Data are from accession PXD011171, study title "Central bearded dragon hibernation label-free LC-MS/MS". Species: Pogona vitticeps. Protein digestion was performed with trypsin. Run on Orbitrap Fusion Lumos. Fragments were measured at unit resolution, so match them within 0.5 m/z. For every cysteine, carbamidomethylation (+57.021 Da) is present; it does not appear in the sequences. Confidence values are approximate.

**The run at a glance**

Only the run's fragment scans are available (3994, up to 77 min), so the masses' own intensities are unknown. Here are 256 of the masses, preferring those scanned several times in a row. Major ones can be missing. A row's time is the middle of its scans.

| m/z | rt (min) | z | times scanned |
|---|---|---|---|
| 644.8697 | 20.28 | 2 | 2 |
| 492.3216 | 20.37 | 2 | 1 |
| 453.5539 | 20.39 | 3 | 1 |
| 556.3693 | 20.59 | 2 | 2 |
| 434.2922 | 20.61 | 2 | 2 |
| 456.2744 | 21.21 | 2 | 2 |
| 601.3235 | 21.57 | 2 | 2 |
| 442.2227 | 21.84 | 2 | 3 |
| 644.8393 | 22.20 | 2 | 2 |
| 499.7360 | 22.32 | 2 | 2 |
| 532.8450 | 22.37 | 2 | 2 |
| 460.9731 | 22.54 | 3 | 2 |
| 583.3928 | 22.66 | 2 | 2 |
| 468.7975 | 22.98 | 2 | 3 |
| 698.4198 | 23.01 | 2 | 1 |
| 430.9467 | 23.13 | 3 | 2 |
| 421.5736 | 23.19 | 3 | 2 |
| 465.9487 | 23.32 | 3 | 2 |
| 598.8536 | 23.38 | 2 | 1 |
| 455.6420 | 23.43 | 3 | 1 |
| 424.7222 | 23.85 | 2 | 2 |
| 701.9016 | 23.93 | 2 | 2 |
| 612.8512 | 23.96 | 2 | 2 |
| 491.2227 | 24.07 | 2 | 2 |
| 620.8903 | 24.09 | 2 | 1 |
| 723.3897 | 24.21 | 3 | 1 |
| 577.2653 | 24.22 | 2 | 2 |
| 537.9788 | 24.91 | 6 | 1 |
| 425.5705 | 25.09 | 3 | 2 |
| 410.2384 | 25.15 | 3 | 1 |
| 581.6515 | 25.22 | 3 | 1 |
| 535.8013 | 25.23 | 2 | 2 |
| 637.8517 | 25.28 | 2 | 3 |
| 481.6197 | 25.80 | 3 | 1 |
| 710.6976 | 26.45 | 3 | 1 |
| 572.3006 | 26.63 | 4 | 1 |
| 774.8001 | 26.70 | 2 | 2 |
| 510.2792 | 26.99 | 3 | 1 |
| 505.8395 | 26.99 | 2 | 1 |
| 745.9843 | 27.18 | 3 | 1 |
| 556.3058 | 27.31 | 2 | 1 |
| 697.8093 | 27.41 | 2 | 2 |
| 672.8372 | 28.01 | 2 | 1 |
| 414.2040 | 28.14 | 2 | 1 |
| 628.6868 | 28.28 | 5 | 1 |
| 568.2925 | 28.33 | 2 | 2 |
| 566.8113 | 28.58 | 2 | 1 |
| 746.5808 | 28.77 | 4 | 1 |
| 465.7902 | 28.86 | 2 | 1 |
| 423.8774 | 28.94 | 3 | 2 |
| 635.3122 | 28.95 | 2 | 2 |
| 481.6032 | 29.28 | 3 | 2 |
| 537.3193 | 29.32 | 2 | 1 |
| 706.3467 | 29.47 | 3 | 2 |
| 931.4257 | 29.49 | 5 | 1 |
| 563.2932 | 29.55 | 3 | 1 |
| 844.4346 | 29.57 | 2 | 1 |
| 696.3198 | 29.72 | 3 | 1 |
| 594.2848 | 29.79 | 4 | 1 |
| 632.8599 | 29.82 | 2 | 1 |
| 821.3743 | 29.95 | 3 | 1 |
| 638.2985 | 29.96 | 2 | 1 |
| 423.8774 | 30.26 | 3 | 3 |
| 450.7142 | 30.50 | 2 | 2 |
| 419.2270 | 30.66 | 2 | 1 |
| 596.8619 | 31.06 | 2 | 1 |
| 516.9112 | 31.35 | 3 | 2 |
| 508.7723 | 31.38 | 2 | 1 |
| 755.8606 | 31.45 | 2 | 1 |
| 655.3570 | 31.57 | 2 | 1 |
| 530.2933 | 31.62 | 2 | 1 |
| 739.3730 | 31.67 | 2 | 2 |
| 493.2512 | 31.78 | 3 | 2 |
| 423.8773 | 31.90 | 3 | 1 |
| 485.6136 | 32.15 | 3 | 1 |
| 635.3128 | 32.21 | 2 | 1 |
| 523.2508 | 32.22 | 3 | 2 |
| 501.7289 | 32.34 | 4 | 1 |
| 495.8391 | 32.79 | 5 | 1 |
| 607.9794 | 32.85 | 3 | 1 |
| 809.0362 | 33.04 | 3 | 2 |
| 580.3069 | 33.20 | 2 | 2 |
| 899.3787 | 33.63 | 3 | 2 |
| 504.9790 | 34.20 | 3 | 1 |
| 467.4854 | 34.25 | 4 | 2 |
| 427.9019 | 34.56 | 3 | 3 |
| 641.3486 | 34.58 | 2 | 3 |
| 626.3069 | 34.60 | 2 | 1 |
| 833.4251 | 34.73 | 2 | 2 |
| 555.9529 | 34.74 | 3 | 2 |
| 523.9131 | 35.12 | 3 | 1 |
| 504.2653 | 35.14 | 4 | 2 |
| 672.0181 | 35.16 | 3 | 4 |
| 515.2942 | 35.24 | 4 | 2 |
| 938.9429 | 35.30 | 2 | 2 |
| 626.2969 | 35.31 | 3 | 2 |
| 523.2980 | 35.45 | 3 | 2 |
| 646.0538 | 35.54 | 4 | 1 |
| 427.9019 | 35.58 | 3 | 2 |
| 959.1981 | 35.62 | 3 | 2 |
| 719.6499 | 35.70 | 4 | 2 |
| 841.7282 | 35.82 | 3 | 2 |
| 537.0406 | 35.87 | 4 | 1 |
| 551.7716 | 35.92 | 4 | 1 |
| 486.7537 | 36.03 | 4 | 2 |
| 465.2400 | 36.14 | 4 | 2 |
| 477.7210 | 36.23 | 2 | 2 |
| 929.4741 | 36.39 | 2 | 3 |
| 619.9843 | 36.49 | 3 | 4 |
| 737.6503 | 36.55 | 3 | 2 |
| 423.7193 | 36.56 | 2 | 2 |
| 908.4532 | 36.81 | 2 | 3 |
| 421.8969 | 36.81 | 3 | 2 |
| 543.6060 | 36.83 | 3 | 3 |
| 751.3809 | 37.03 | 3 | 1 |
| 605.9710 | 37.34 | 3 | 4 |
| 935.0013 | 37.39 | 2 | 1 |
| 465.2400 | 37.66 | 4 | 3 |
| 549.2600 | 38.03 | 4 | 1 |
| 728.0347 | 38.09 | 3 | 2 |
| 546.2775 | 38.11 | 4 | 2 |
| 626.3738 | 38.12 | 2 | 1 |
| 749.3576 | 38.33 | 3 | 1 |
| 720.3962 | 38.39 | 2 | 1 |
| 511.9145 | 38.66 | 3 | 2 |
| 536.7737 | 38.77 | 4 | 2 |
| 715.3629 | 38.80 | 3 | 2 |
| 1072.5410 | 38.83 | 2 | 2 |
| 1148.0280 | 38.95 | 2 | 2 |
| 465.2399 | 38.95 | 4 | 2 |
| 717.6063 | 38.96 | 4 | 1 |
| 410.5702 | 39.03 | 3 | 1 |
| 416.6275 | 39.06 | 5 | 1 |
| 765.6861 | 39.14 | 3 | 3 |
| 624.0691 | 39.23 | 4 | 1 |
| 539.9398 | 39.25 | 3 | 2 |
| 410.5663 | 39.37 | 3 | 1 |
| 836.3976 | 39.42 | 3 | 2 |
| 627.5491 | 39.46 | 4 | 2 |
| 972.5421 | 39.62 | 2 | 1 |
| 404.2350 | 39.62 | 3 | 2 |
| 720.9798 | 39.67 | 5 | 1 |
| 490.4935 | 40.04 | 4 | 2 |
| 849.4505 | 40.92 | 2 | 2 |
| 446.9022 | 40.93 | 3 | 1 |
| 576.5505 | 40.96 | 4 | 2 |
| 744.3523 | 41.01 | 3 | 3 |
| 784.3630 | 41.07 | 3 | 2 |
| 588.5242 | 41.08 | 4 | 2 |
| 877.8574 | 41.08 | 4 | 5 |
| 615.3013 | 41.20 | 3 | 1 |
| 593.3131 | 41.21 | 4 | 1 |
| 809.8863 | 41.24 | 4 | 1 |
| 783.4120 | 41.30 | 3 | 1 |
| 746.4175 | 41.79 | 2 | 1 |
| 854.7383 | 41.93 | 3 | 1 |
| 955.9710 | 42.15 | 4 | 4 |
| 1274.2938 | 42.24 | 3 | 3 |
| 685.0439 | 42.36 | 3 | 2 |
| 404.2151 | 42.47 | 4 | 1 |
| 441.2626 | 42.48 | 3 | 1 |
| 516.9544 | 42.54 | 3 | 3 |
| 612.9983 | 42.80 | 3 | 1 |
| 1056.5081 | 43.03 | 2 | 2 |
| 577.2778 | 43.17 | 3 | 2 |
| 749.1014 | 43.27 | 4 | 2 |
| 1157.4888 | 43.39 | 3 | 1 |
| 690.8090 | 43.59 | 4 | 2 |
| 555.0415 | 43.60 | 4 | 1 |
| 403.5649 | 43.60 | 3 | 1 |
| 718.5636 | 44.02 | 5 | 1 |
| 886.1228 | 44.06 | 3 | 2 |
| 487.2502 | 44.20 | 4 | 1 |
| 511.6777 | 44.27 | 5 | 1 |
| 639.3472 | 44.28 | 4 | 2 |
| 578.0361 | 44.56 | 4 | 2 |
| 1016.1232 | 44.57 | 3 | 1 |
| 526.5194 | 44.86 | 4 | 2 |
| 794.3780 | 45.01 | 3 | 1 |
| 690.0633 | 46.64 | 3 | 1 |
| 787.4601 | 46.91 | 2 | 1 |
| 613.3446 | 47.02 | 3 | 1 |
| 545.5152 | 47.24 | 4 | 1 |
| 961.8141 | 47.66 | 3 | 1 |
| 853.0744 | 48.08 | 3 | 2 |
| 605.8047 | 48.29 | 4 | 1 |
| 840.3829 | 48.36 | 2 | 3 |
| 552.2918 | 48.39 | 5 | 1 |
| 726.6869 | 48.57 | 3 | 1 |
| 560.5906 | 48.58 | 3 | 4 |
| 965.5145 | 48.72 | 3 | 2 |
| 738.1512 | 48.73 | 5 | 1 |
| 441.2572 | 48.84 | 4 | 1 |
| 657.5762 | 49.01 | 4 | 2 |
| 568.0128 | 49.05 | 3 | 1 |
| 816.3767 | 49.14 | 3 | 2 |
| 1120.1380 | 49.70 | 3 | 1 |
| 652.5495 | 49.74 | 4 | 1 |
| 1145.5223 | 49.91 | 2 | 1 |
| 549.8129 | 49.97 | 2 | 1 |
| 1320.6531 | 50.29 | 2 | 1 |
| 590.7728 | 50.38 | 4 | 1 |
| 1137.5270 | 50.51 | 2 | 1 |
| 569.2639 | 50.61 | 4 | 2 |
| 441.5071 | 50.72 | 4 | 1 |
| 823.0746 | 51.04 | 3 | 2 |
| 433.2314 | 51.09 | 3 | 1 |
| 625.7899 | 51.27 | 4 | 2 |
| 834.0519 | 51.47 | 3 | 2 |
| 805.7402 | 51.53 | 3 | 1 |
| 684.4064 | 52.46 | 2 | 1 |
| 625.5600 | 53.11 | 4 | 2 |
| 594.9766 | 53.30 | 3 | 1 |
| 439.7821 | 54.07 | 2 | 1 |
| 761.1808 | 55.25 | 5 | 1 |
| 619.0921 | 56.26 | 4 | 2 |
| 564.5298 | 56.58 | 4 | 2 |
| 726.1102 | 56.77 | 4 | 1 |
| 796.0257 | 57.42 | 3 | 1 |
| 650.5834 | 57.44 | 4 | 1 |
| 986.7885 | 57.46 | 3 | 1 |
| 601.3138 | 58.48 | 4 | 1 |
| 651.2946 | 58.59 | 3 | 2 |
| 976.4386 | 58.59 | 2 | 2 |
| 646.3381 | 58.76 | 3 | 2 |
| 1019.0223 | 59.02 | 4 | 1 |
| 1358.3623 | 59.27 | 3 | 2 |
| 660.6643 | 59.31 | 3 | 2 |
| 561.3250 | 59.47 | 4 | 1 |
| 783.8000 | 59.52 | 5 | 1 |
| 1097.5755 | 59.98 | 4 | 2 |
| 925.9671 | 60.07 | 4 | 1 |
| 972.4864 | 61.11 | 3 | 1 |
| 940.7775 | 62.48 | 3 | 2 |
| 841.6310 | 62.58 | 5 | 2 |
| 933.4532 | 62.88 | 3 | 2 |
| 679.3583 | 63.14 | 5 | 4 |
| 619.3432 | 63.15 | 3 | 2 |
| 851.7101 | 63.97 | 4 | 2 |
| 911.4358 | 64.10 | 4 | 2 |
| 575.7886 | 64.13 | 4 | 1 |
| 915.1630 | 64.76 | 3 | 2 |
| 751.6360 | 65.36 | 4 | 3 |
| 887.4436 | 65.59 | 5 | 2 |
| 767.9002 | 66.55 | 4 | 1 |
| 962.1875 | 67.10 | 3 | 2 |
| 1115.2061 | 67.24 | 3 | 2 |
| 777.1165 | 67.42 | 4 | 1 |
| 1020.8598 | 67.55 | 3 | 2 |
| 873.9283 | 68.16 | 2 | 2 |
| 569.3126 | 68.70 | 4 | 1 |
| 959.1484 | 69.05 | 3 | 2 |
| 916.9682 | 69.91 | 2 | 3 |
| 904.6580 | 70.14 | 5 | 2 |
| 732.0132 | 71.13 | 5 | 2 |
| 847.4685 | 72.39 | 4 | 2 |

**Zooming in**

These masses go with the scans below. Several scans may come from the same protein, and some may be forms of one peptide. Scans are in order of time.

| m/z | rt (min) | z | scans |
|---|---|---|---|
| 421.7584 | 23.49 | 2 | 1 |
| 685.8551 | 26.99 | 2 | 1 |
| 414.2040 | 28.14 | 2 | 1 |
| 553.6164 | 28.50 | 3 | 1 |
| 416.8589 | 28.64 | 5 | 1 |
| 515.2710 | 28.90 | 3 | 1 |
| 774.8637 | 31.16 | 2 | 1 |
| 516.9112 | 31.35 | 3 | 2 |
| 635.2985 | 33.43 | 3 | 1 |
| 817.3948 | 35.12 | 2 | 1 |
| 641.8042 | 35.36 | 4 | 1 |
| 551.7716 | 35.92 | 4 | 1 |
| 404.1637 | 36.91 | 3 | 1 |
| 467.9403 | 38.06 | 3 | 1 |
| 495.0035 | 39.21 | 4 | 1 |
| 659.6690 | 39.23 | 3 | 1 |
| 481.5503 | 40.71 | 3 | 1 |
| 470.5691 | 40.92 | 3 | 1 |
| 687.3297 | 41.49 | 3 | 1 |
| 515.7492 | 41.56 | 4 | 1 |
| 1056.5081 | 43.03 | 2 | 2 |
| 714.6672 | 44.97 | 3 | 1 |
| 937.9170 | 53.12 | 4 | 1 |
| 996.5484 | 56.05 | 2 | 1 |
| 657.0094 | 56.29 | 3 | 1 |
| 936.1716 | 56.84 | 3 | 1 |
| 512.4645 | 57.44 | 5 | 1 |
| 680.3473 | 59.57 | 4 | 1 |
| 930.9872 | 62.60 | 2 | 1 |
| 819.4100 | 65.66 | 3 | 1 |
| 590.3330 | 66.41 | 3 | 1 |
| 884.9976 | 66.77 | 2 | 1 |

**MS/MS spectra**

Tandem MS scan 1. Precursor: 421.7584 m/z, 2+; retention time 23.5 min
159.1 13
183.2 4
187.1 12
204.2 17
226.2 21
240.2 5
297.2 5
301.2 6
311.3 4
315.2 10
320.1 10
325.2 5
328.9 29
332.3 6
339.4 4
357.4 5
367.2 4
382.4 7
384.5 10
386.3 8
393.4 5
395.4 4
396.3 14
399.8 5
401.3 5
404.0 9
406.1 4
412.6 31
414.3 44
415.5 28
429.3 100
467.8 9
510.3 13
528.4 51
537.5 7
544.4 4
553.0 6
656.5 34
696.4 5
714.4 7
Assigned peaks:
m/z 204.2: y(2) +GK
m/z 332.3: y(3) +K
m/z 429.3: y(4) +P
m/z 528.4: y(5) +V
m/z 656.5: y(6) +K
m/z 328.9: y(6)^2+
m/z 393.4: y(7)^2+ +E
m/z 187.1: b(2) +GE
m/z 315.2: b(3) +K
m/z 414.3: b(4) +V
m/z 696.4: b(7) +PKG
m/z 510.3: y(5)-H2O
m/z 384.5: y(7)-H2O^2+
m/z 297.2: b(3)-H2O
m/z 396.3: b(4)-H2O
m/z 159.1: a(2)
m/z 386.3: a(4)
m/z 412.6: precursor-H2O^2+
Leading candidate: GEKVPKGK
How sure: 99%

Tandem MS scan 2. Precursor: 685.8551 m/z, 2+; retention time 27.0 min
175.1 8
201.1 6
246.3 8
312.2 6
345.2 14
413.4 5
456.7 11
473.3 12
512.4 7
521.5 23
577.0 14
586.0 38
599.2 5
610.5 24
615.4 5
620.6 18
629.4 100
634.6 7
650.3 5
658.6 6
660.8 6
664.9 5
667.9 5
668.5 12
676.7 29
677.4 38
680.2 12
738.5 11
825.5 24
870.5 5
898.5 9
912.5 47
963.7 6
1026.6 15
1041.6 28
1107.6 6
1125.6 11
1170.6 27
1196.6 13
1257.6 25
Assigned peaks:
m/z 175.1: y(1) +R
m/z 246.3: y(2) +A
m/z 345.2: y(3) +V
m/z 473.3: y(4) +K
m/z 610.5: y(5) +H
m/z 738.5: y(6) +Q
m/z 825.5: y(7) +S
m/z 413.4: y(7)^2+
m/z 912.5: y(8) +S
m/z 456.7: y(8)^2+
m/z 1041.6: y(9) +E
m/z 521.5: y(9)^2+
m/z 1170.6: y(10) +E
m/z 586.0: y(10)^2+
m/z 1257.6: y(11) +S
m/z 629.4: y(11)^2+
m/z 201.1: b(2) +IS
m/z 898.5: b(8)
m/z 1026.6: b(9) +K
m/z 1125.6: b(10) +V
m/z 1196.6: b(11) +A
m/z 512.4: y(9)-H2O^2+
m/z 577.0: y(10)-H2O^2+
m/z 312.2: b(3)-H2O
m/z 615.4: b(6)-H2O
m/z 1107.6: b(10)-H2O
m/z 870.5: a(8)
m/z 676.7: precursor-H2O^2+
Leading candidate: ISEESSQHKVAR
How sure: 99%

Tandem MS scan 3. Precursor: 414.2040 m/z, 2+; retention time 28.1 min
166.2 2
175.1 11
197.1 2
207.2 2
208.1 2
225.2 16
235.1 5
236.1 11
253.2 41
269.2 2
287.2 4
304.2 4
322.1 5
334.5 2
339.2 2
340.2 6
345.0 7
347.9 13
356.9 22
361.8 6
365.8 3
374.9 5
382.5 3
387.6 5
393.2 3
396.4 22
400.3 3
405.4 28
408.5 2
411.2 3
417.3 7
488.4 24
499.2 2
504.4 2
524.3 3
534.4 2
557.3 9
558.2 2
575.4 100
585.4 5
Assigned peaks:
m/z 175.1: y(1) +R
m/z 304.2: y(2) +E
m/z 417.3: y(3) +L
m/z 488.4: y(4) +A
m/z 575.4: y(5) +S
m/z 356.9: y(6)^2+ +H
m/z 253.2: b(2) +DH
m/z 340.2: b(3) +S
m/z 411.2: b(4) +A
m/z 524.3: b(5) +L
m/z 287.2: y(2)-NH3
m/z 400.3: y(3)-NH3
m/z 557.3: y(5)-H2O
m/z 347.9: y(6)-H2O^2+
m/z 235.1: b(2)-H2O
m/z 322.1: b(3)-H2O
m/z 393.2: b(4)-H2O
m/z 225.2: a(2)
m/z 405.4: precursor-H2O^2+
m/z 558.2: y(5)-H2O 13C
Leading candidate: DHSALER
How sure: 99%

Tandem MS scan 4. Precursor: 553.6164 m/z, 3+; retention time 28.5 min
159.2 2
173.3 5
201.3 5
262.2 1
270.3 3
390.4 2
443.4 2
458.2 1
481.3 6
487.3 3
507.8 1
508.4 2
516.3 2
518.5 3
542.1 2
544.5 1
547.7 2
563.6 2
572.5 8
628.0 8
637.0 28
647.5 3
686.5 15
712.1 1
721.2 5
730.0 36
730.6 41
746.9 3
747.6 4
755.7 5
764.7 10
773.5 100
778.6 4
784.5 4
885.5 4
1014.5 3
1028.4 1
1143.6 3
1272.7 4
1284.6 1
Assigned peaks:
m/z 262.2: y(2) +SR
m/z 518.5: y(4) +KK
m/z 647.5: y(5) +E
m/z 784.5: y(6) +H
m/z 885.5: y(7) +T
m/z 443.4: y(7)^2+
m/z 1014.5: y(8) +E
m/z 1143.6: y(9) +E
m/z 572.5: y(9)^2+
m/z 1272.7: y(10) +E
m/z 637.0: y(10)^2+
m/z 686.5: y(11)^2+ +V
m/z 730.0: y(12)^2+ +S
m/z 487.3: y(12)^3+
m/z 773.5: y(13)^2+ +S
m/z 201.3: b(2) +IS
m/z 516.3: b(5) +SVE
m/z 628.0: y(10)-H2O^2+
m/z 764.7: y(13)-H2O^2+
m/z 270.3: b(3)-H2O
m/z 173.3: a(2)
Leading candidate: ISSVEEETHEKKSR
How sure: 99%

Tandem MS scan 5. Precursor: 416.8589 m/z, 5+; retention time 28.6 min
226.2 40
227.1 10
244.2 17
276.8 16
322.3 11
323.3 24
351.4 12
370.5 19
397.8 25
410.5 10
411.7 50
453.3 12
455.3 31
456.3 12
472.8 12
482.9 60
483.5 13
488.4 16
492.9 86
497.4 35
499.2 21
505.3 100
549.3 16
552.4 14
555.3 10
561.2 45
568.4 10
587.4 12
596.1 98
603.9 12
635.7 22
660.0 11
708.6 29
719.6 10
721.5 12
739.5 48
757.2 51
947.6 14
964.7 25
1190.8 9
Assigned peaks:
m/z 244.2: y(2) +PK
m/z 739.5: y(7)
m/z 370.5: y(7)^2+
m/z 964.7: y(9) +PK
m/z 482.9: y(9)^2+
m/z 1190.8: y(11) +PE
m/z 596.1: y(11)^2+
m/z 397.8: y(11)^3+
m/z 660.0: y(12)^2+ +K
m/z 708.6: y(13)^2+ +P
m/z 472.8: y(13)^3+
m/z 757.2: y(14)^2+ +P
m/z 505.3: y(14)^3+
m/z 561.2: y(16)^3+ +PA
m/z 603.9: y(17)^3+ +K
m/z 497.4: b(5)
m/z 568.4: b(6) +A
m/z 226.2: y(2)-H2O
m/z 721.5: y(7)-H2O
m/z 947.6: y(9)-NH3
Leading candidate: LSAKPAPPKPEPKPKKAAPK
How sure: 99%

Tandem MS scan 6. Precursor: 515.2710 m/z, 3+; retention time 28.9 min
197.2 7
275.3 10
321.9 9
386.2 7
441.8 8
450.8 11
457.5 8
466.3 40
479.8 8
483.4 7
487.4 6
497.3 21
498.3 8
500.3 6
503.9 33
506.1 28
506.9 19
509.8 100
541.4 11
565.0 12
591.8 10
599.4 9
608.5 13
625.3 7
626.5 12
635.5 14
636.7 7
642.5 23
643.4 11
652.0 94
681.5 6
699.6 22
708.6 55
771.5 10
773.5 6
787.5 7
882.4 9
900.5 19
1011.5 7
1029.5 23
Assigned peaks:
m/z 275.3: y(2) +KK
m/z 541.4: y(4) +HE
m/z 642.5: y(5) +T
m/z 321.9: y(5)^2+
m/z 771.5: y(6) +E
m/z 900.5: y(7) +E
m/z 450.8: y(7)^2+
m/z 1029.5: y(8) +E
m/z 565.0: y(9)^2+ +V
m/z 608.5: y(10)^2+ +S
m/z 652.0: y(11)^2+ +S
m/z 708.6: y(12)^2+ +I
m/z 773.5: b(7)
m/z 635.5: b(11)^2+
m/z 625.3: y(5)-NH3
m/z 441.8: y(7)-H2O^2+
m/z 1011.5: y(8)-H2O
m/z 599.4: y(10)-H2O^2+
m/z 497.3: b(5)-H2O
m/z 626.5: b(11)-H2O^2+
m/z 487.4: a(5)
m/z 699.6: b(12)^2+ or y(12)-H2O^2+
m/z 643.4: y(5) 13C
Leading candidate: KISSVEEETHEKK
How sure: 99%

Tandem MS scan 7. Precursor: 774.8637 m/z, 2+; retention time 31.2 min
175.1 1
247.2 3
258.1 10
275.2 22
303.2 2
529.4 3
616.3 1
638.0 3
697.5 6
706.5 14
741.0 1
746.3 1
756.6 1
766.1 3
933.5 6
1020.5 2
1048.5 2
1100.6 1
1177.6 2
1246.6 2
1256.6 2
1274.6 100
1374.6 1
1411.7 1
Assigned peaks:
m/z 175.1: y(1) +R
m/z 303.2: y(2) +K
m/z 529.4: y(4) +PE
m/z 933.5: y(7) +FQE
m/z 1048.5: y(8) +D
m/z 1177.6: y(9) +E
m/z 1274.6: y(10) +P
m/z 638.0: y(10)^2+
m/z 1411.7: y(11) +H
m/z 706.5: y(11)^2+
m/z 275.2: b(2) +HH
m/z 616.3: b(5) +PED
m/z 1020.5: b(8) +FQE
m/z 1246.6: b(10) +PE
m/z 1374.6: b(11) +K
m/z 1256.6: y(10)-H2O
m/z 697.5: y(11)-H2O^2+
m/z 258.1: b(2)-NH3
m/z 1100.6: b(9)-NH3
m/z 247.2: a(2)
m/z 766.1: precursor-H2O^2+
Leading candidate: HHPEDFQEPEKR
How sure: 99%

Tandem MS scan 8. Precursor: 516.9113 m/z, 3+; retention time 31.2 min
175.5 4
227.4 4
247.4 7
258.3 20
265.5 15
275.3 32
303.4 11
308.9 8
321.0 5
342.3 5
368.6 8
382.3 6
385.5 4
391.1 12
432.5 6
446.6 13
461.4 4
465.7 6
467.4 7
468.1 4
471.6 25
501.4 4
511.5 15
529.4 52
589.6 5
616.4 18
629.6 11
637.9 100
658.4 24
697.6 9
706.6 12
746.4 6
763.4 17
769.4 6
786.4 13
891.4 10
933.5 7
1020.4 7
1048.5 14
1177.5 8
Same neutral mass as scan 7, in a different charge state and at about the same time. The peaks in common include scan 7's b(8), y(2), y(4), y(7), y(8), y(9), y(10)^2+ and y(11)^2+.
Assigned peaks:
m/z 303.4: y(2) +KR
m/z 432.5: y(3) +E
m/z 529.4: y(4) +P
m/z 265.5: y(4)^2+
m/z 658.4: y(5) +E
m/z 786.4: y(6) +Q
m/z 933.5: y(7) +F
m/z 467.4: y(7)^2+
m/z 1048.5: y(8) +D
m/z 1177.5: y(9) +E
m/z 589.6: y(9)^2+
m/z 637.9: y(10)^2+ +P
m/z 706.6: y(11)^2+ +H
m/z 471.6: y(11)^3+
m/z 275.3: b(2) +HH
m/z 501.4: b(4) +PE
m/z 616.4: b(5) +D
m/z 308.9: b(5)^2+
m/z 763.4: b(6) +F
m/z 382.3: b(6)^2+
m/z 891.4: b(7) +Q
m/z 446.6: b(7)^2+
m/z 1020.4: b(8) +E
m/z 769.4: y(6)-NH3
m/z 697.6: y(11)-H2O^2+
Leading candidate: HHPEDFQEPEKR
How sure: 99%

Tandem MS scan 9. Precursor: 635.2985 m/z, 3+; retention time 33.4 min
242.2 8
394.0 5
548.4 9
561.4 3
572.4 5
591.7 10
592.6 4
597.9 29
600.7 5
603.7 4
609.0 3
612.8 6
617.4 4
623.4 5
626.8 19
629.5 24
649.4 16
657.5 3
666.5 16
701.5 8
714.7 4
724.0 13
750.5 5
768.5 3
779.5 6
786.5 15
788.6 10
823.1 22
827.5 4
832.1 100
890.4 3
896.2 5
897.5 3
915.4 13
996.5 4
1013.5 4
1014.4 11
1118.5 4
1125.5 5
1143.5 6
Assigned peaks:
m/z 548.4: y(5)
m/z 649.4: y(6) +T
m/z 786.5: y(7) +H
m/z 394.0: y(7)^2+
m/z 915.4: y(8) +E
m/z 1014.4: y(9) +V
m/z 1143.5: y(10) +E
m/z 572.4: y(10)^2+
m/z 666.5: y(12)^2+ +GM
m/z 724.0: y(13)^2+ +D
m/z 788.6: y(14)^2+ +E
m/z 832.1: y(15)^2+ +S
m/z 896.2: y(16)^2+ +K
m/z 597.9: y(16)^3+
m/z 242.2: b(2) +LK
m/z 890.4: b(8)
m/z 1118.5: b(10) +VE
m/z 768.5: y(7)-H2O
m/z 897.5: y(8)-H2O
m/z 996.5: y(9)-H2O
m/z 1125.5: y(10)-H2O
m/z 657.5: y(12)-H2O^2+
m/z 779.5: y(14)-H2O^2+
m/z 823.1: y(15)-H2O^2+
m/z 591.7: y(16)-H2O^3+
Leading candidate: LKSEDGMEVEHTGTQSR
How sure: 99%

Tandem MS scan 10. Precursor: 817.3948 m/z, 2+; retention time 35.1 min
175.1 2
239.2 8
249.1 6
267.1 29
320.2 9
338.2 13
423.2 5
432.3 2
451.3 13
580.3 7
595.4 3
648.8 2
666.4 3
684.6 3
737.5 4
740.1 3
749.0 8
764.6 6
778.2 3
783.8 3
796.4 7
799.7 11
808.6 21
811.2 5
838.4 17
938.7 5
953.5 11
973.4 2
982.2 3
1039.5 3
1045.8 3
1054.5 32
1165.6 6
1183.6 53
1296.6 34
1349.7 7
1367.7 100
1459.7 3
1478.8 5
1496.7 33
Assigned peaks:
m/z 175.1: y(1) +R
m/z 432.3: y(3) +KE
m/z 595.4: y(4) +Y
m/z 666.4: y(5) +A
m/z 737.5: y(6) +A
m/z 838.4: y(7) +T
m/z 953.5: y(8) +D
m/z 1054.5: y(9) +T
m/z 1183.6: y(10) +E
m/z 1296.6: y(11) +I
m/z 648.8: y(11)^2+
m/z 1367.7: y(12) +A
m/z 684.6: y(12)^2+
m/z 1496.7: y(13) +E
m/z 749.0: y(13)^2+
m/z 267.1: b(2) +HE
m/z 338.2: b(3) +A
m/z 451.3: b(4) +I
m/z 580.3: b(5) +E
m/z 796.4: b(7) +TD
m/z 1039.5: b(10) +TAA
m/z 1459.7: b(13) +YKE
m/z 1165.6: y(10)-H2O
m/z 1349.7: y(12)-H2O
m/z 1478.8: y(13)-H2O
m/z 249.1: b(2)-H2O
m/z 320.2: b(3)-H2O
m/z 239.2: a(2)
m/z 423.2: a(4)
m/z 808.6: precursor-H2O^2+
Leading candidate: HEAIETDTAAYKER
How sure: 99%

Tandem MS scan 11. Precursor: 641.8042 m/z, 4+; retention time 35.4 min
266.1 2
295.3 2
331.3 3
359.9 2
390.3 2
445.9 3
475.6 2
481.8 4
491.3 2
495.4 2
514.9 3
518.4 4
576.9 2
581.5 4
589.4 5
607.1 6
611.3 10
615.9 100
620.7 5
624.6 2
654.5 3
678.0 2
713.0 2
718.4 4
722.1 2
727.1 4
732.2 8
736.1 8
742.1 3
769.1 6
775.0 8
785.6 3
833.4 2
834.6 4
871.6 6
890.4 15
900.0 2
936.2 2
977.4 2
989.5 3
Assigned peaks: none made
Leading candidate: none found

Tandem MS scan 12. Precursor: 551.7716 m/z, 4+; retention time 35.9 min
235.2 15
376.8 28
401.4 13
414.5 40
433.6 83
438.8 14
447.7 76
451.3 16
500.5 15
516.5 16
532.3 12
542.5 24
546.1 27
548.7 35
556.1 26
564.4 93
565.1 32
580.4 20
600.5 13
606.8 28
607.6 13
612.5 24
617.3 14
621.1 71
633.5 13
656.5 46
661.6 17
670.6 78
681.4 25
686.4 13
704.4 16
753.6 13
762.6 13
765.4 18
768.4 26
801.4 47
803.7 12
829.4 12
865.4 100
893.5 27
Assigned peaks:
m/z 451.3: y(3) +EM(+15.99)R
m/z 580.4: y(4) +E
m/z 681.4: y(5) +T
m/z 768.4: y(6) +S
m/z 865.4: y(7) +P
m/z 656.5: y(11)^2+
m/z 893.5: b(8)
m/z 564.4: b(10)^2+ +PH
m/z 621.1: b(11)^2+ +L
m/z 414.5: b(11)^3+
m/z 670.6: b(12)^2+ +V
m/z 762.6: b(14)^2+ +PS
m/z 661.6: b(12)-H2O^2+
m/z 753.6: b(14)-H2O^2+
m/z 447.7: b(12)^3+ or b(8)^2+
Leading candidate: KYAGTKEDPHLVPSTEEM(+15.99)R
How sure: 99%

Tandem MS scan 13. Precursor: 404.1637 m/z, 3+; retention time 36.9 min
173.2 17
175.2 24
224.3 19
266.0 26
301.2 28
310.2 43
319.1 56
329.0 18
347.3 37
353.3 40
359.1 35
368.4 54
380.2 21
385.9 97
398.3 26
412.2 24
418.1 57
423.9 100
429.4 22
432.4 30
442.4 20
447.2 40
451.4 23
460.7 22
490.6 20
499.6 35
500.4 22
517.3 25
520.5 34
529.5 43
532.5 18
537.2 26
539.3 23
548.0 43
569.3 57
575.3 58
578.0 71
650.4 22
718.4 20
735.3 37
Assigned peaks:
m/z 310.2: y(2) +YK
m/z 447.2: y(3) +H
m/z 224.3: y(3)^2+
m/z 575.3: y(5) +GA
m/z 735.3: y(6) +C
m/z 368.4: y(6)^2+
m/z 347.3: b(5)^2+
m/z 451.4: b(7)^2+ +AH
m/z 329.0: b(2)-H2O
m/z 442.4: b(7)-H2O^2+
m/z 398.3: precursor-H2O^3+
Leading candidate: CWECGAHYK
How sure: 99%

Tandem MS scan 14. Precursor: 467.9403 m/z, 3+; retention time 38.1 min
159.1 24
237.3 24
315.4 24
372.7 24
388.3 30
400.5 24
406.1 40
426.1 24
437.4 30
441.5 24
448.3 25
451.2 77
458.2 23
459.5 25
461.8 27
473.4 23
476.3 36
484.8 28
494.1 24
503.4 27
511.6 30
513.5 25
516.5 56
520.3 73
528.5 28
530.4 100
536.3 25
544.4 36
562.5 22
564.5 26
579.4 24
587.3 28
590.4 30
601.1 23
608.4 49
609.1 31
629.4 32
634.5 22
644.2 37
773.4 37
Assigned peaks:
m/z 473.4: y(4)
m/z 237.3: y(4)^2+
m/z 530.4: y(5) +G
m/z 629.4: y(6) +V
m/z 544.4: y(10)^2+
m/z 608.4: y(11)^2+ +K
m/z 406.1: y(11)^3+
m/z 644.2: b(6)
m/z 773.4: b(7) +E
m/z 159.1: a(2)
m/z 315.4: y(6)^2+ or b(3)
Leading candidate: SVKELSEVGAVKR
How sure: 99%

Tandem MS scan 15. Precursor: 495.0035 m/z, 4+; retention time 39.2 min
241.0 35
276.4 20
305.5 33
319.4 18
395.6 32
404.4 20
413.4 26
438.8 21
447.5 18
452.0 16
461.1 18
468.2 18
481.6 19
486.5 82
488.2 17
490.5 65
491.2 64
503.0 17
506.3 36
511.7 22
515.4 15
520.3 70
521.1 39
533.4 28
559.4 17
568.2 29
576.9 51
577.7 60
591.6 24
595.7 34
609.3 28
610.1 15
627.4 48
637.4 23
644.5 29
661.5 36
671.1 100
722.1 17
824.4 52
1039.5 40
Assigned peaks:
m/z 276.4: y(2) +EK
m/z 533.4: y(4) +KE
m/z 661.5: y(5) +Q
m/z 824.4: y(6) +Y
m/z 1039.5: y(8) +SQ
m/z 520.3: y(8)^2+
m/z 576.9: y(9)^2+ +L
m/z 627.4: y(10)^2+ +T
m/z 671.1: y(11)^2+ +S
m/z 637.4: b(5)
m/z 319.4: b(5)^2+
m/z 577.7: b(10)^2+
m/z 515.4: y(4)-H2O
m/z 644.5: y(5)-NH3
m/z 461.1: b(8)-H2O^2+
Leading candidate: HKELESTLSQYQKEEK
How sure: 99%

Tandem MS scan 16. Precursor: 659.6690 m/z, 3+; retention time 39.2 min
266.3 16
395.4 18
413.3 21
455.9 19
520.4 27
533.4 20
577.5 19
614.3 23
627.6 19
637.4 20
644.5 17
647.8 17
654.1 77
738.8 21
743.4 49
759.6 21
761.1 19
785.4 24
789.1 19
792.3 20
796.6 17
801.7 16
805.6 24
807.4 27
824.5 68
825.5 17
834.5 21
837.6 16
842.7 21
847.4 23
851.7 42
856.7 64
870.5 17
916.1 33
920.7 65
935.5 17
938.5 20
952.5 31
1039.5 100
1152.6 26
Same neutral mass as scan 15, in a different charge state and at about the same time. Shared peaks include scan 15's b(5), b(10)^2+, y(4), y(6), y(8), y(8)^2+ and y(10)^2+.
Assigned peaks:
m/z 533.4: y(4)
m/z 824.5: y(6) +YQ
m/z 952.5: y(7) +Q
m/z 1039.5: y(8) +S
m/z 520.4: y(8)^2+
m/z 1152.6: y(9) +L
m/z 627.6: y(10)^2+ +T
m/z 792.3: y(13)^2+ +LES
m/z 856.7: y(14)^2+ +E
m/z 920.7: y(15)^2+ +K
m/z 614.3: y(15)^3+
m/z 266.3: b(2) +HK
m/z 637.4: b(5) +ELE
m/z 938.5: b(8) +STL
m/z 577.5: b(10)^2+ +SQ
m/z 851.7: b(14)^2+
m/z 916.1: b(15)^2+ +E
m/z 935.5: y(7)-NH3
m/z 847.4: y(14)-H2O^2+
m/z 842.7: b(14)-H2O^2+
m/z 807.4: b(7)-H2O or y(6)-NH3
Leading candidate: HKELESTLSQYQKEEK
How sure: 99%

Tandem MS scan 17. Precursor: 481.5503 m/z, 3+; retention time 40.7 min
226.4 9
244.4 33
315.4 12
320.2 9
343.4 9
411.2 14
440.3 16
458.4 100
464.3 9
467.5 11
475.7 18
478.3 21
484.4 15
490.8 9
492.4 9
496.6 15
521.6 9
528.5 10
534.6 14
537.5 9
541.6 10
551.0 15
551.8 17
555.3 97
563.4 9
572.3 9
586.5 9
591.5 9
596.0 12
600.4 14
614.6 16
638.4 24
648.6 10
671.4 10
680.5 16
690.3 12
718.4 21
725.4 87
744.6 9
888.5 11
Assigned peaks:
m/z 244.4: y(2) +PK
m/z 478.3: y(4) +YA
m/z 638.4: y(5) +C
m/z 725.4: y(6) +S
m/z 888.5: y(7) +Y
m/z 551.0: y(9)^2+ +DP
m/z 343.4: b(3) +RGE
m/z 458.4: b(4) +D
m/z 555.3: b(5) +P
m/z 718.4: b(6) +Y
m/z 600.4: b(10)^2+
m/z 591.5: b(10)-H2O^2+
m/z 315.4: y(3) or a(3)
m/z 475.7: precursor-H2O^3+
Leading candidate: RGEDPYSCYAPK
How sure: 99%

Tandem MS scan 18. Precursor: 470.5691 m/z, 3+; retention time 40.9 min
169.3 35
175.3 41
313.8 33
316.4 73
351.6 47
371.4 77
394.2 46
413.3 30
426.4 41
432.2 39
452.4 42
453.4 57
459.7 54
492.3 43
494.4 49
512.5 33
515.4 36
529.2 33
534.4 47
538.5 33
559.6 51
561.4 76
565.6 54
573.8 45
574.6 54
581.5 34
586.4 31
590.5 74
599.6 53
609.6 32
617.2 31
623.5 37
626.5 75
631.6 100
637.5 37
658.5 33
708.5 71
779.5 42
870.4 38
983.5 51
Assigned peaks:
m/z 175.3: y(1) +R
m/z 561.4: y(5)
m/z 708.5: y(6) +F
m/z 779.5: y(7) +A
m/z 494.4: b(4)
m/z 316.4: b(5)^2+ +H
m/z 351.6: b(6)^2+ +A
Leading candidate: HNLEHAFSVAER
How sure: 55%

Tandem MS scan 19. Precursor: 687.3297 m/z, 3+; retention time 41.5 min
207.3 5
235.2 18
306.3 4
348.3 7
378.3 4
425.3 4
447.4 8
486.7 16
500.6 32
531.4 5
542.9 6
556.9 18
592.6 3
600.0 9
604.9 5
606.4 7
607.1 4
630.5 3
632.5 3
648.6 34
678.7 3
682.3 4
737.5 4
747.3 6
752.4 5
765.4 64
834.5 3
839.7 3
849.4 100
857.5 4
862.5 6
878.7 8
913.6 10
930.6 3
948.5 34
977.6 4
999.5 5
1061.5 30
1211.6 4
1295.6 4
Assigned peaks:
m/z 306.3: y(2) +MR
m/z 752.4: y(6)
m/z 849.4: y(7) +P
m/z 425.3: y(7)^2+
m/z 948.5: y(8) +V
m/z 1061.5: y(9) +L
m/z 531.4: y(9)^2+
m/z 600.0: y(10)^2+ +H
m/z 1295.6: y(11) +P
m/z 648.6: y(11)^2+
m/z 913.6: y(16)^2+
m/z 235.2: b(2) +YA
m/z 765.4: b(7)
m/z 862.5: b(8) +P
m/z 999.5: b(9) +H
m/z 500.6: b(9)^2+
m/z 1211.6: b(11) +LV
m/z 606.4: b(11)^2+
m/z 930.6: y(8)-H2O
m/z 747.3: b(7)-H2O
m/z 207.3: a(2)
m/z 737.5: a(7)
m/z 556.9: b(10)^2+ or y(14)^3+
Leading candidate: YAGTKEDPHLVPSTEEMR
How sure: 99%

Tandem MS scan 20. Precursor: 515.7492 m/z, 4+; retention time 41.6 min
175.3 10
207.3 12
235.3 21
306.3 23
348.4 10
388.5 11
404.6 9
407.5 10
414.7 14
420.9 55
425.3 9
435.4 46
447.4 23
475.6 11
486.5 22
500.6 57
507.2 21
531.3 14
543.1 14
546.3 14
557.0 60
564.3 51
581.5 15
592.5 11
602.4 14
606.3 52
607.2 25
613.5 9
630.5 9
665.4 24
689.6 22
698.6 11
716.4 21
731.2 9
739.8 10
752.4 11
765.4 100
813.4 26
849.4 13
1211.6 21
The same neutral mass as scan 19, at another charge and at about the same time. The peaks in common include scan 19's b(9)^2+, b(11), b(11)^2+, y(2), y(6), y(7), y(7)^2+ and y(9)^2+.
Assigned peaks:
m/z 175.3: y(1) +R
m/z 306.3: y(2) +M
m/z 435.4: y(3) +E
m/z 564.3: y(4) +E
m/z 665.4: y(5) +T
m/z 752.4: y(6) +S
m/z 849.4: y(7) +P
m/z 425.3: y(7)^2+
m/z 531.3: y(9)^2+ +LV
m/z 235.3: b(2) +YA
m/z 765.4: b(7)
m/z 500.6: b(9)^2+ +PH
m/z 557.0: b(10)^2+ +L
m/z 1211.6: b(11) +V
m/z 606.3: b(11)^2+
m/z 404.6: b(11)^3+
m/z 698.6: b(13)^2+ +PS
m/z 813.4: b(15)^2+ +TE
m/z 546.3: y(4)-H2O
m/z 689.6: b(13)-H2O^2+
m/z 207.3: a(2)
Leading candidate: YAGTKEDPHLVPSTEEMR
How sure: 99%

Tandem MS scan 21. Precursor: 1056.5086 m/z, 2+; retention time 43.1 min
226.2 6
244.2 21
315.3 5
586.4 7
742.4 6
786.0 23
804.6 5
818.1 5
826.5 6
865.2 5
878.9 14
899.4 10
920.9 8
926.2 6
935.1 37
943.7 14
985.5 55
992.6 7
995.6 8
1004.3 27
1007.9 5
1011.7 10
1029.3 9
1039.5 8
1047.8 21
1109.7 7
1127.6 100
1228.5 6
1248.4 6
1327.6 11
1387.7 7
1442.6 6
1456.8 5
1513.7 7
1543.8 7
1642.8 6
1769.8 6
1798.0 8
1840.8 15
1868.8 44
Compared with scan 17, this peptide measures about 669.37 Da heavier. The peaks in common include scan 17's y(2). Moved by the same mass, divided by the ion's charge: scan 17's b(4) to 1127.6 (b(10) here), b(6) to 1387.7 (b(12) here), b(10)^2+ to 935.1 (b(16)^2+ here).
Assigned peaks:
m/z 244.2: y(2) +PK
m/z 315.3: y(3) +A
m/z 985.5: y(8)
m/z 1442.6: y(12)
m/z 786.0: y(13)^2+ +K
m/z 878.9: y(15)^2+ +AD
m/z 943.7: y(16)^2+ +E
m/z 826.5: b(7)
m/z 1127.6: b(10) +GED
m/z 1387.7: b(12) +PY
m/z 818.1: b(14)^2+ +SC
m/z 1798.0: b(15) +Y
m/z 899.4: b(15)^2+
m/z 1868.8: b(16) +A
m/z 935.1: b(16)^2+
m/z 226.2: y(2)-H2O
m/z 995.6: b(9)-NH3
m/z 1109.7: b(10)-H2O
m/z 1456.8: b(13)-H2O
m/z 1769.8: a(15)
m/z 1840.8: a(16)
m/z 1047.8: precursor-H2O^2+
Leading candidate: ILEADKRGEDPYSCYAPK
How sure: 99%

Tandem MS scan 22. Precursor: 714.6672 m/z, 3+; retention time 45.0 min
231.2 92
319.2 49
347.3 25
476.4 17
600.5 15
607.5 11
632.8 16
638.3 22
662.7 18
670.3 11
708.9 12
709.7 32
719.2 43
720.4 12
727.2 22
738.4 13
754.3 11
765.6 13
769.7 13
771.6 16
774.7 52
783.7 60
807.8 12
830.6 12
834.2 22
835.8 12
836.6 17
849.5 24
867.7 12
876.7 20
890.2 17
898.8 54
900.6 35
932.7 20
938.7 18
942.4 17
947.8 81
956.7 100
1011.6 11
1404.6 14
Assigned peaks:
m/z 231.2: y(2) +PD
m/z 738.4: y(6)
m/z 754.3: y(13)^2+
m/z 834.2: y(14)^2+ +C
m/z 898.8: y(15)^2+ +E
m/z 347.3: b(2) +CW
m/z 476.4: b(3) +E
m/z 1404.6: b(11)
m/z 771.6: b(12)^2+ +H
m/z 835.8: b(13)^2+ +E
m/z 600.5: b(14)^3+ +K
m/z 956.7: b(15)^2+ +I
m/z 638.3: b(15)^3+
m/z 947.8: b(15)-H2O^2+
m/z 319.2: a(2)
m/z 708.9: precursor-H2O^3+
Leading candidate: CWECGAHYKLVHEKIPD
How sure: 90%

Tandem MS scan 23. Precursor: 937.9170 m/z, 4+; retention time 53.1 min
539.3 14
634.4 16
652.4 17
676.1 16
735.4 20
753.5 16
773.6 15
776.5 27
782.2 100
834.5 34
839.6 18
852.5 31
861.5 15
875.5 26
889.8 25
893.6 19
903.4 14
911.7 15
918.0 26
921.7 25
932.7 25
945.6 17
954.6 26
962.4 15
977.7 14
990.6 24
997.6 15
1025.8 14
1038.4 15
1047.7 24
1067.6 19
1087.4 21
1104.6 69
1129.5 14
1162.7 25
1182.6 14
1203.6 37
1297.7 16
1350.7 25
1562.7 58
Assigned peaks:
m/z 776.5: y(6)
m/z 875.5: y(7) +V
m/z 990.6: y(8) +D
m/z 1104.6: y(9) +N
m/z 1203.6: y(10) +V
m/z 1350.7: y(11) +F
m/z 676.1: y(11)^2+
m/z 1562.7: y(13) +PD
m/z 782.2: y(13)^2+
m/z 839.6: y(14)^2+ +D
m/z 954.6: y(16)^2+ +ET
m/z 1047.7: y(17)^2+ +W
m/z 1162.7: y(19)^2+ +DD
m/z 539.3: b(6)
m/z 652.4: b(7) +I
m/z 753.5: b(8) +T
m/z 852.5: b(9) +V
m/z 1067.6: b(11) +SQ
m/z 1182.6: b(12) +D
m/z 1297.7: b(13) +D
m/z 921.7: b(18)^2+
m/z 634.4: b(7)-H2O
m/z 735.4: b(8)-H2O
m/z 834.5: b(9)-H2O
Leading candidate: ATAGHTITVSQDDGADDWETDPDFVNDVSEKEQR
How sure: 99%

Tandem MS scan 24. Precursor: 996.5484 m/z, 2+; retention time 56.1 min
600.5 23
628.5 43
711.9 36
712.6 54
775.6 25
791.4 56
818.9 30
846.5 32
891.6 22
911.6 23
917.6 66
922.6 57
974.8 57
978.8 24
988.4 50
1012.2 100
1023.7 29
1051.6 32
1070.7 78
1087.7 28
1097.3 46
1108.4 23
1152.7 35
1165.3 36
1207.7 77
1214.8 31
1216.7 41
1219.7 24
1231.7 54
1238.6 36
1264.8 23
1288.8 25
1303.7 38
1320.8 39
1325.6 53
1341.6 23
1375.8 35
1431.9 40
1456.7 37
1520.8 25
Assigned peaks:
m/z 1070.7: y(9)
m/z 1207.7: y(10) +H
m/z 1320.8: y(11) +L
m/z 1520.8: y(13) +SL
m/z 818.9: y(14)^2+ +D
m/z 922.6: b(8)
m/z 1219.7: b(11) +APE
Leading candidate: LNEDSLLHAPEFIIKPR
How sure: 90%

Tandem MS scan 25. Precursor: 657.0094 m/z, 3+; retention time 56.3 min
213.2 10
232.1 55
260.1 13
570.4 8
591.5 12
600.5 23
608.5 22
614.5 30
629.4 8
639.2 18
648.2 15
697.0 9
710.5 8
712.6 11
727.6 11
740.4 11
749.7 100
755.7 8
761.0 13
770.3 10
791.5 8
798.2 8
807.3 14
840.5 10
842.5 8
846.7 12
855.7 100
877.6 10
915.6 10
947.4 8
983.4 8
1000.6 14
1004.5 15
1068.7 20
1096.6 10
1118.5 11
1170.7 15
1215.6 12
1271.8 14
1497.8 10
Assigned peaks:
m/z 614.5: y(5)
m/z 727.6: y(6) +L
m/z 840.5: y(7) +L
m/z 1000.6: y(8) +C
m/z 1170.7: y(10) +GL
m/z 1271.8: y(11) +T
m/z 1497.8: y(13) +PE
m/z 749.7: y(13)^2+
m/z 807.3: y(14)^2+ +D
m/z 855.7: y(15)^2+ +P
m/z 260.1: b(2) +CV
m/z 710.5: y(6)-NH3
m/z 740.4: y(13)-H2O^2+
m/z 232.1: a(2)
Leading candidate: CVPDPETGLCLLPLKEK
How sure: 99%

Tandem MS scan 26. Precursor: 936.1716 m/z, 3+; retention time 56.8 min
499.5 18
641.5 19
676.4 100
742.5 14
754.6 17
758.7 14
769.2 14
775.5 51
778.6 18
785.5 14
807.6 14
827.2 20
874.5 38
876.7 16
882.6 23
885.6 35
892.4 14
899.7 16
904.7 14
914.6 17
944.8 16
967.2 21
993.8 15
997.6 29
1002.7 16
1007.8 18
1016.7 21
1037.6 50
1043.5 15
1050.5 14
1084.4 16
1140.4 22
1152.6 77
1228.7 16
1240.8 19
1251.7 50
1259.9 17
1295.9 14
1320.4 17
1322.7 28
Assigned peaks:
m/z 676.4: y(6)
m/z 775.5: y(7) +V
m/z 874.5: y(8) +V
m/z 1037.6: y(9) +Y
m/z 1152.6: y(10) +D
m/z 1251.7: y(11) +V
m/z 1322.7: y(12) +A
m/z 1140.4: y(20)^2+
m/z 641.5: b(6)
m/z 754.6: b(7) +L
m/z 778.6: b(14)^2+
m/z 885.6: b(16)^2+ +VD
m/z 967.2: b(17)^2+ +Y
m/z 1016.7: b(18)^2+ +V
m/z 1228.7: b(22)-H2O^2+
Leading candidate: AKQSLLLEEKENTAVDYVVPVFTGR
How sure: 90%

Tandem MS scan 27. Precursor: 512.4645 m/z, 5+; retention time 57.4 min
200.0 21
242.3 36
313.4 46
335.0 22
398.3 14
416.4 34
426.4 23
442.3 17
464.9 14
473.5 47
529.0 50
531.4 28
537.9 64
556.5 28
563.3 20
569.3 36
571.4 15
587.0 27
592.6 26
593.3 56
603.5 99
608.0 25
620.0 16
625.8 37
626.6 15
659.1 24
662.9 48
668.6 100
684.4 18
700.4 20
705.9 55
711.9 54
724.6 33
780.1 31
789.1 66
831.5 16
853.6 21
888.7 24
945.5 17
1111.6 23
Assigned peaks:
m/z 416.4: y(3) +IKR
m/z 531.4: y(4) +D
m/z 335.0: y(5)^2+ +H
m/z 831.5: y(6) +Y
m/z 945.5: y(7) +N
m/z 473.5: y(7)^2+
m/z 537.9: y(8)^2+ +E
m/z 603.5: y(9)^2+ +M
m/z 724.6: y(11)^2+ +LE
m/z 789.1: y(12)^2+ +E
m/z 569.3: y(13)^3+ +K
m/z 888.7: y(14)^2+ +A
m/z 625.8: y(15)^3+ +V
m/z 711.9: y(17)^3+ +EE
m/z 242.3: b(2) +IQ
m/z 313.4: b(3) +A
m/z 426.4: b(4) +I
m/z 684.4: b(6) +EE
m/z 1111.6: b(10)
m/z 556.5: b(10)^2+
m/z 659.1: y(10)-H2O^2+
m/z 398.3: a(4) or y(3)-H2O
m/z 668.6: y(5) or b(12)-H2O^2+
Leading candidate: IQAIEEVAKELEMENYHDIKR
How sure: 99%

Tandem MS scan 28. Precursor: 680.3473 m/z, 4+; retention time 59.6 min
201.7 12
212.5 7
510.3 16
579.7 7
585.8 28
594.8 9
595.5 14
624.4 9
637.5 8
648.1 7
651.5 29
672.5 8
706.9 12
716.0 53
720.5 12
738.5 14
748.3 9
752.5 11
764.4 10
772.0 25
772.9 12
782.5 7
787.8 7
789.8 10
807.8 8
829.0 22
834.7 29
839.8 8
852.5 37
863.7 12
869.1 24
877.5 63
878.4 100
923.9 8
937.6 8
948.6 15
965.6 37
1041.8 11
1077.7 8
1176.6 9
Assigned peaks:
m/z 782.5: y(6)
m/z 651.5: y(10)^2+
m/z 772.0: y(12)^2+ +IQ
m/z 829.0: y(13)^2+ +N
m/z 877.5: y(14)^2+ +P
m/z 1041.8: y(17)^2+ +TNL
m/z 637.5: b(6)
m/z 738.5: b(7) +T
m/z 852.5: b(8) +N
m/z 965.6: b(9) +L
m/z 1176.6: b(11) +PN
m/z 720.5: b(7)-H2O
m/z 948.6: b(9)-NH3
m/z 937.6: a(9)
m/z 764.4: y(19)^3+ or y(6)-H2O
Leading candidate: DILSHATNLPNIQLYWGSYNSRR
How sure: 99%

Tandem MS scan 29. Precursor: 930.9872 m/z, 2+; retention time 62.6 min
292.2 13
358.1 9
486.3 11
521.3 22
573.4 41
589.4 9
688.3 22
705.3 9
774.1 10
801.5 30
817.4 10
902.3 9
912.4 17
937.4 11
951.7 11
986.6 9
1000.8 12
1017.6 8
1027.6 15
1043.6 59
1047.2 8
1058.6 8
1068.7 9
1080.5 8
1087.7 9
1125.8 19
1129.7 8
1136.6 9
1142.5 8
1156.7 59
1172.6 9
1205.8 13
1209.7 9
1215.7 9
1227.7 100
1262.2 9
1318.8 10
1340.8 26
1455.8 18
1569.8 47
Assigned peaks:
m/z 486.3: y(4)
m/z 573.4: y(5) +S
m/z 801.5: y(7) +LD
m/z 1043.6: y(9) +LE
m/z 1156.7: y(10) +L
m/z 1227.7: y(11) +A
m/z 1340.8: y(12) +I
m/z 1455.8: y(13) +D
m/z 1569.8: y(14) +N
m/z 292.2: b(2) +YQ
m/z 521.3: b(4) +ND
m/z 705.3: b(6) +IA
m/z 1209.7: y(11)-H2O
m/z 688.3: y(6) or b(6)-NH3
Leading candidate: YQNDIALLELDSPLTR
How sure: 99%

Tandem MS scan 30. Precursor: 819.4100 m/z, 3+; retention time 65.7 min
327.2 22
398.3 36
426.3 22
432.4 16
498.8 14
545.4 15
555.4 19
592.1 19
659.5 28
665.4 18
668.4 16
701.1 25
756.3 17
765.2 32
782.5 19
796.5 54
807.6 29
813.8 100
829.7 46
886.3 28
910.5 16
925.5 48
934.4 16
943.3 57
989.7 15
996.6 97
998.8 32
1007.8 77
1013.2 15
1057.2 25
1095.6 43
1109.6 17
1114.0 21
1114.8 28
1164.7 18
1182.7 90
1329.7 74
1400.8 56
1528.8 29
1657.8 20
Assigned peaks:
m/z 432.4: y(4)
m/z 545.4: y(5) +L
m/z 659.5: y(6) +N
m/z 796.5: y(7) +H
m/z 925.5: y(8) +E
m/z 996.6: y(9) +A
m/z 498.8: y(9)^2+
m/z 1095.6: y(10) +V
m/z 1182.7: y(11) +S
m/z 592.1: y(11)^2+
m/z 1329.7: y(12) +F
m/z 665.4: y(12)^2+
m/z 1400.8: y(13) +A
m/z 701.1: y(13)^2+
m/z 1528.8: y(14) +Q
m/z 765.2: y(14)^2+
m/z 1657.8: y(15) +E
m/z 829.7: y(15)^2+
m/z 886.3: y(16)^2+ +L
m/z 943.3: y(17)^2+ +N
m/z 1007.8: y(18)^2+ +E
m/z 1057.2: y(19)^2+ +V
m/z 1114.0: y(20)^2+ +N
m/z 1164.7: y(21)^2+ +T
m/z 1013.2: b(18)^2+
m/z 327.2: b(3)-NH3
m/z 426.3: b(4)-NH3
m/z 668.4: b(6)-H2O
m/z 782.5: b(7)-NH3
m/z 910.5: b(8)-H2O
m/z 1109.6: b(10)-H2O
m/z 813.8: precursor-H2O^3+
Leading candidate: QTNVENLEQAFSVAEHNLGVTR
How sure: 99%

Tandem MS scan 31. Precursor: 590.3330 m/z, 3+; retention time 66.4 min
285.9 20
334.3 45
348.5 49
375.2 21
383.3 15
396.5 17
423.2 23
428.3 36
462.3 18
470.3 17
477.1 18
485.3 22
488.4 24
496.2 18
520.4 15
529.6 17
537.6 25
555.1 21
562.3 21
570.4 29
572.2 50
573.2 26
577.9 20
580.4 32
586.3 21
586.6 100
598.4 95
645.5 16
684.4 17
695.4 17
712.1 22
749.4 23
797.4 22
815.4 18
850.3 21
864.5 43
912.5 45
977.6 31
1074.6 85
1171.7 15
Assigned peaks:
m/z 375.2: y(3) +DKL
m/z 488.4: y(4) +L
m/z 749.4: y(6) +NF
m/z 864.5: y(7) +D
m/z 977.6: y(8) +L
m/z 1074.6: y(9) +P
m/z 1171.7: y(10) +P
m/z 586.6: y(10)^2+
m/z 428.3: b(4)
m/z 485.3: b(5) +G
m/z 598.4: b(6) +I
m/z 695.4: b(7) +P
m/z 348.5: b(7)^2+
m/z 470.3: y(4)-H2O
m/z 580.4: b(6)-H2O
m/z 570.4: a(6)
Leading candidate: GLKEGIPPLDNFLDKL
How sure: 99%

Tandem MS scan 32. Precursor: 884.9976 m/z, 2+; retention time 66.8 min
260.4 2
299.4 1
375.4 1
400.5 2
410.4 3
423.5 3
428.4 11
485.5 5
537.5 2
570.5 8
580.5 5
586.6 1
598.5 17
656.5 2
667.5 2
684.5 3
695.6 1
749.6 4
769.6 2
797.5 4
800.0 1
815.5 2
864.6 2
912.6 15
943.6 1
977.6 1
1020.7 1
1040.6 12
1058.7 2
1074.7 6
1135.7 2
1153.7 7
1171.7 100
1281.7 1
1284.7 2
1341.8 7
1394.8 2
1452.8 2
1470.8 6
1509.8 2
The same neutral mass as scan 31, at another charge and at about the same time. Shared peaks include scan 31's b(4), b(5), b(6), y(3), y(6), y(7), y(9) and y(10).
Assigned peaks:
m/z 260.4: y(2) +KL
m/z 375.4: y(3) +D
m/z 749.6: y(6) +NFL
m/z 864.6: y(7) +D
m/z 1074.7: y(9) +PL
m/z 1171.7: y(10) +P
m/z 1284.7: y(11) +I
m/z 1341.8: y(12) +G
m/z 1470.8: y(13) +E
m/z 428.4: b(4)
m/z 485.5: b(5) +G
m/z 598.5: b(6) +I
m/z 1020.7: b(10)
m/z 1509.8: b(14)
m/z 1153.7: y(10)-H2O
m/z 410.4: b(4)-H2O
m/z 580.5: b(6)-H2O
m/z 570.5: a(6)
Leading candidate: GLKEGIPPLDNFLDKL
How sure: 99%

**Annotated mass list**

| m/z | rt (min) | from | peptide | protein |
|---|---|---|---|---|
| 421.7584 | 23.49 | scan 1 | GEKVPKGK | HMGN2 |
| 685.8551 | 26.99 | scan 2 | ISEESSQHKVAR | SPTB |
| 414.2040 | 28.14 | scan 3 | DHSALER | MYOM1 |
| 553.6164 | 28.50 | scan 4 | ISSVEEETHEKKSR | MYOM1 |
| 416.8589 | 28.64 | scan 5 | LSAKPAPPKPEPKPKKAAPK | HMGN2 |
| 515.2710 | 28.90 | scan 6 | KISSVEEETHEKK | MYOM1 |
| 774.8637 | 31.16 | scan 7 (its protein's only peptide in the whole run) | HHPEDFQEPEKR | NDUFC2 (rests on one peptide) |
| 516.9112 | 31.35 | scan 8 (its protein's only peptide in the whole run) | HHPEDFQEPEKR | NDUFC2 (rests on one peptide) |
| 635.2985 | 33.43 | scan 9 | LKSEDGMEVEHTGTQSR | AHNAK |
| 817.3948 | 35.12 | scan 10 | HEAIETDTAAYKER | SPTB |
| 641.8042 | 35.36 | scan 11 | unknown | - |
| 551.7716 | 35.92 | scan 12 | KYAGTKEDPHLVPSTEEM(+15.99)R | COX5B |
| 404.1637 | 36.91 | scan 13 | CWECGAHYK | COX5B |
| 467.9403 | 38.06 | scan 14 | SVKELSEVGAVKR | PLEC |
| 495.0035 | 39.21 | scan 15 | HKELESTLSQYQKEEK | MYOM1 |
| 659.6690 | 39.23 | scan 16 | HKELESTLSQYQKEEK | MYOM1 |
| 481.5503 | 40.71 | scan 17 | RGEDPYSCYAPK | COX5B |
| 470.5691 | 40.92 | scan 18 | HNLEHAFSVAER (uncertain) | SPTB, if the peptide is right |
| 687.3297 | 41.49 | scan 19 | YAGTKEDPHLVPSTEEMR | COX5B |
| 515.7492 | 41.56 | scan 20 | YAGTKEDPHLVPSTEEMR | COX5B |
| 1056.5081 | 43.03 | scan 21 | ILEADKRGEDPYSCYAPK | COX5B |
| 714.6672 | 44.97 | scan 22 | CWECGAHYKLVHEKIPD | COX5B |
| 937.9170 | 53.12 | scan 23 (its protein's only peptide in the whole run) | ATAGHTITVSQDDGADDWETDPDFVNDVSEKEQR | CTTN (rests on one peptide) |
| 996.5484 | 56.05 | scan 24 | LNEDSLLHAPEFIIKPR | MYOM1 |
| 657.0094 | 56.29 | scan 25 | CVPDPETGLCLLPLKEK | PLEC |
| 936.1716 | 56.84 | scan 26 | AKQSLLLEEKENTAVDYVVPVFTGR | MYOM1 |
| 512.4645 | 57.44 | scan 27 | IQAIEEVAKELEMENYHDIKR | SPTB |
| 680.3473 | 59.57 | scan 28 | DILSHATNLPNIQLYWGSYNSRR | NDRG2 |
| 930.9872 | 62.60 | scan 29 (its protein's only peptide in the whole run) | YQNDIALLELDSPLTR | Coagulation factor IX-like (A0A6J0UIC3) (rests on one peptide) |
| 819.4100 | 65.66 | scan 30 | QTNVENLEQAFSVAEHNLGVTR | PLEC |
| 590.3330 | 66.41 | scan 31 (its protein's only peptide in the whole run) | GLKEGIPPLDNFLDKL | Elongation factor 2-like (A0A6J0UNB6) (rests on one peptide) |
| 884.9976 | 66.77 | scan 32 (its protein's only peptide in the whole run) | GLKEGIPPLDNFLDKL | Elongation factor 2-like (A0A6J0UNB6) (rests on one peptide) |

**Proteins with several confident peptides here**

- Scans 1 and 5: 2 peptides of Non-histone chromosomal protein HMG-17 (HMGN2, A0A6J0UTG7). These scans cover residues 28-47 and 49-56 of its 90 residues.
- Scans 2, 10 and 27: 3 peptides of Spectrin beta chain (SPTB, A0ABM5F7S3). These scans cover residues 464-498 and 2085-2096 of its 2355 residues. Scan 18 may belong here too.
- Scans 3, 4, 6, 15, 16, 24 and 26: 6 peptides of Myomesin-1 isoform X1 (MYOM1, A0ABM5GB75). These scans cover residues 19-34, 138-162, 202-216, 243-259 and 904-910 of its 1745 residues.
- Scans 12, 13, 17, 19, 20, 21 and 22: 6 peptides of Cytochrome c oxidase subunit 5B, mitochondrial (COX5B, A0ABM5G0W0). These scans cover residues 51-87 and 113-129 of its 129 residues.
- Scans 14, 25 and 30: 3 peptides of Plectin isoform X1 (PLEC, A0A6J0ULI9). These scans cover residues 361-382, 3494-3506 and 4264-4280 of its 4731 residues.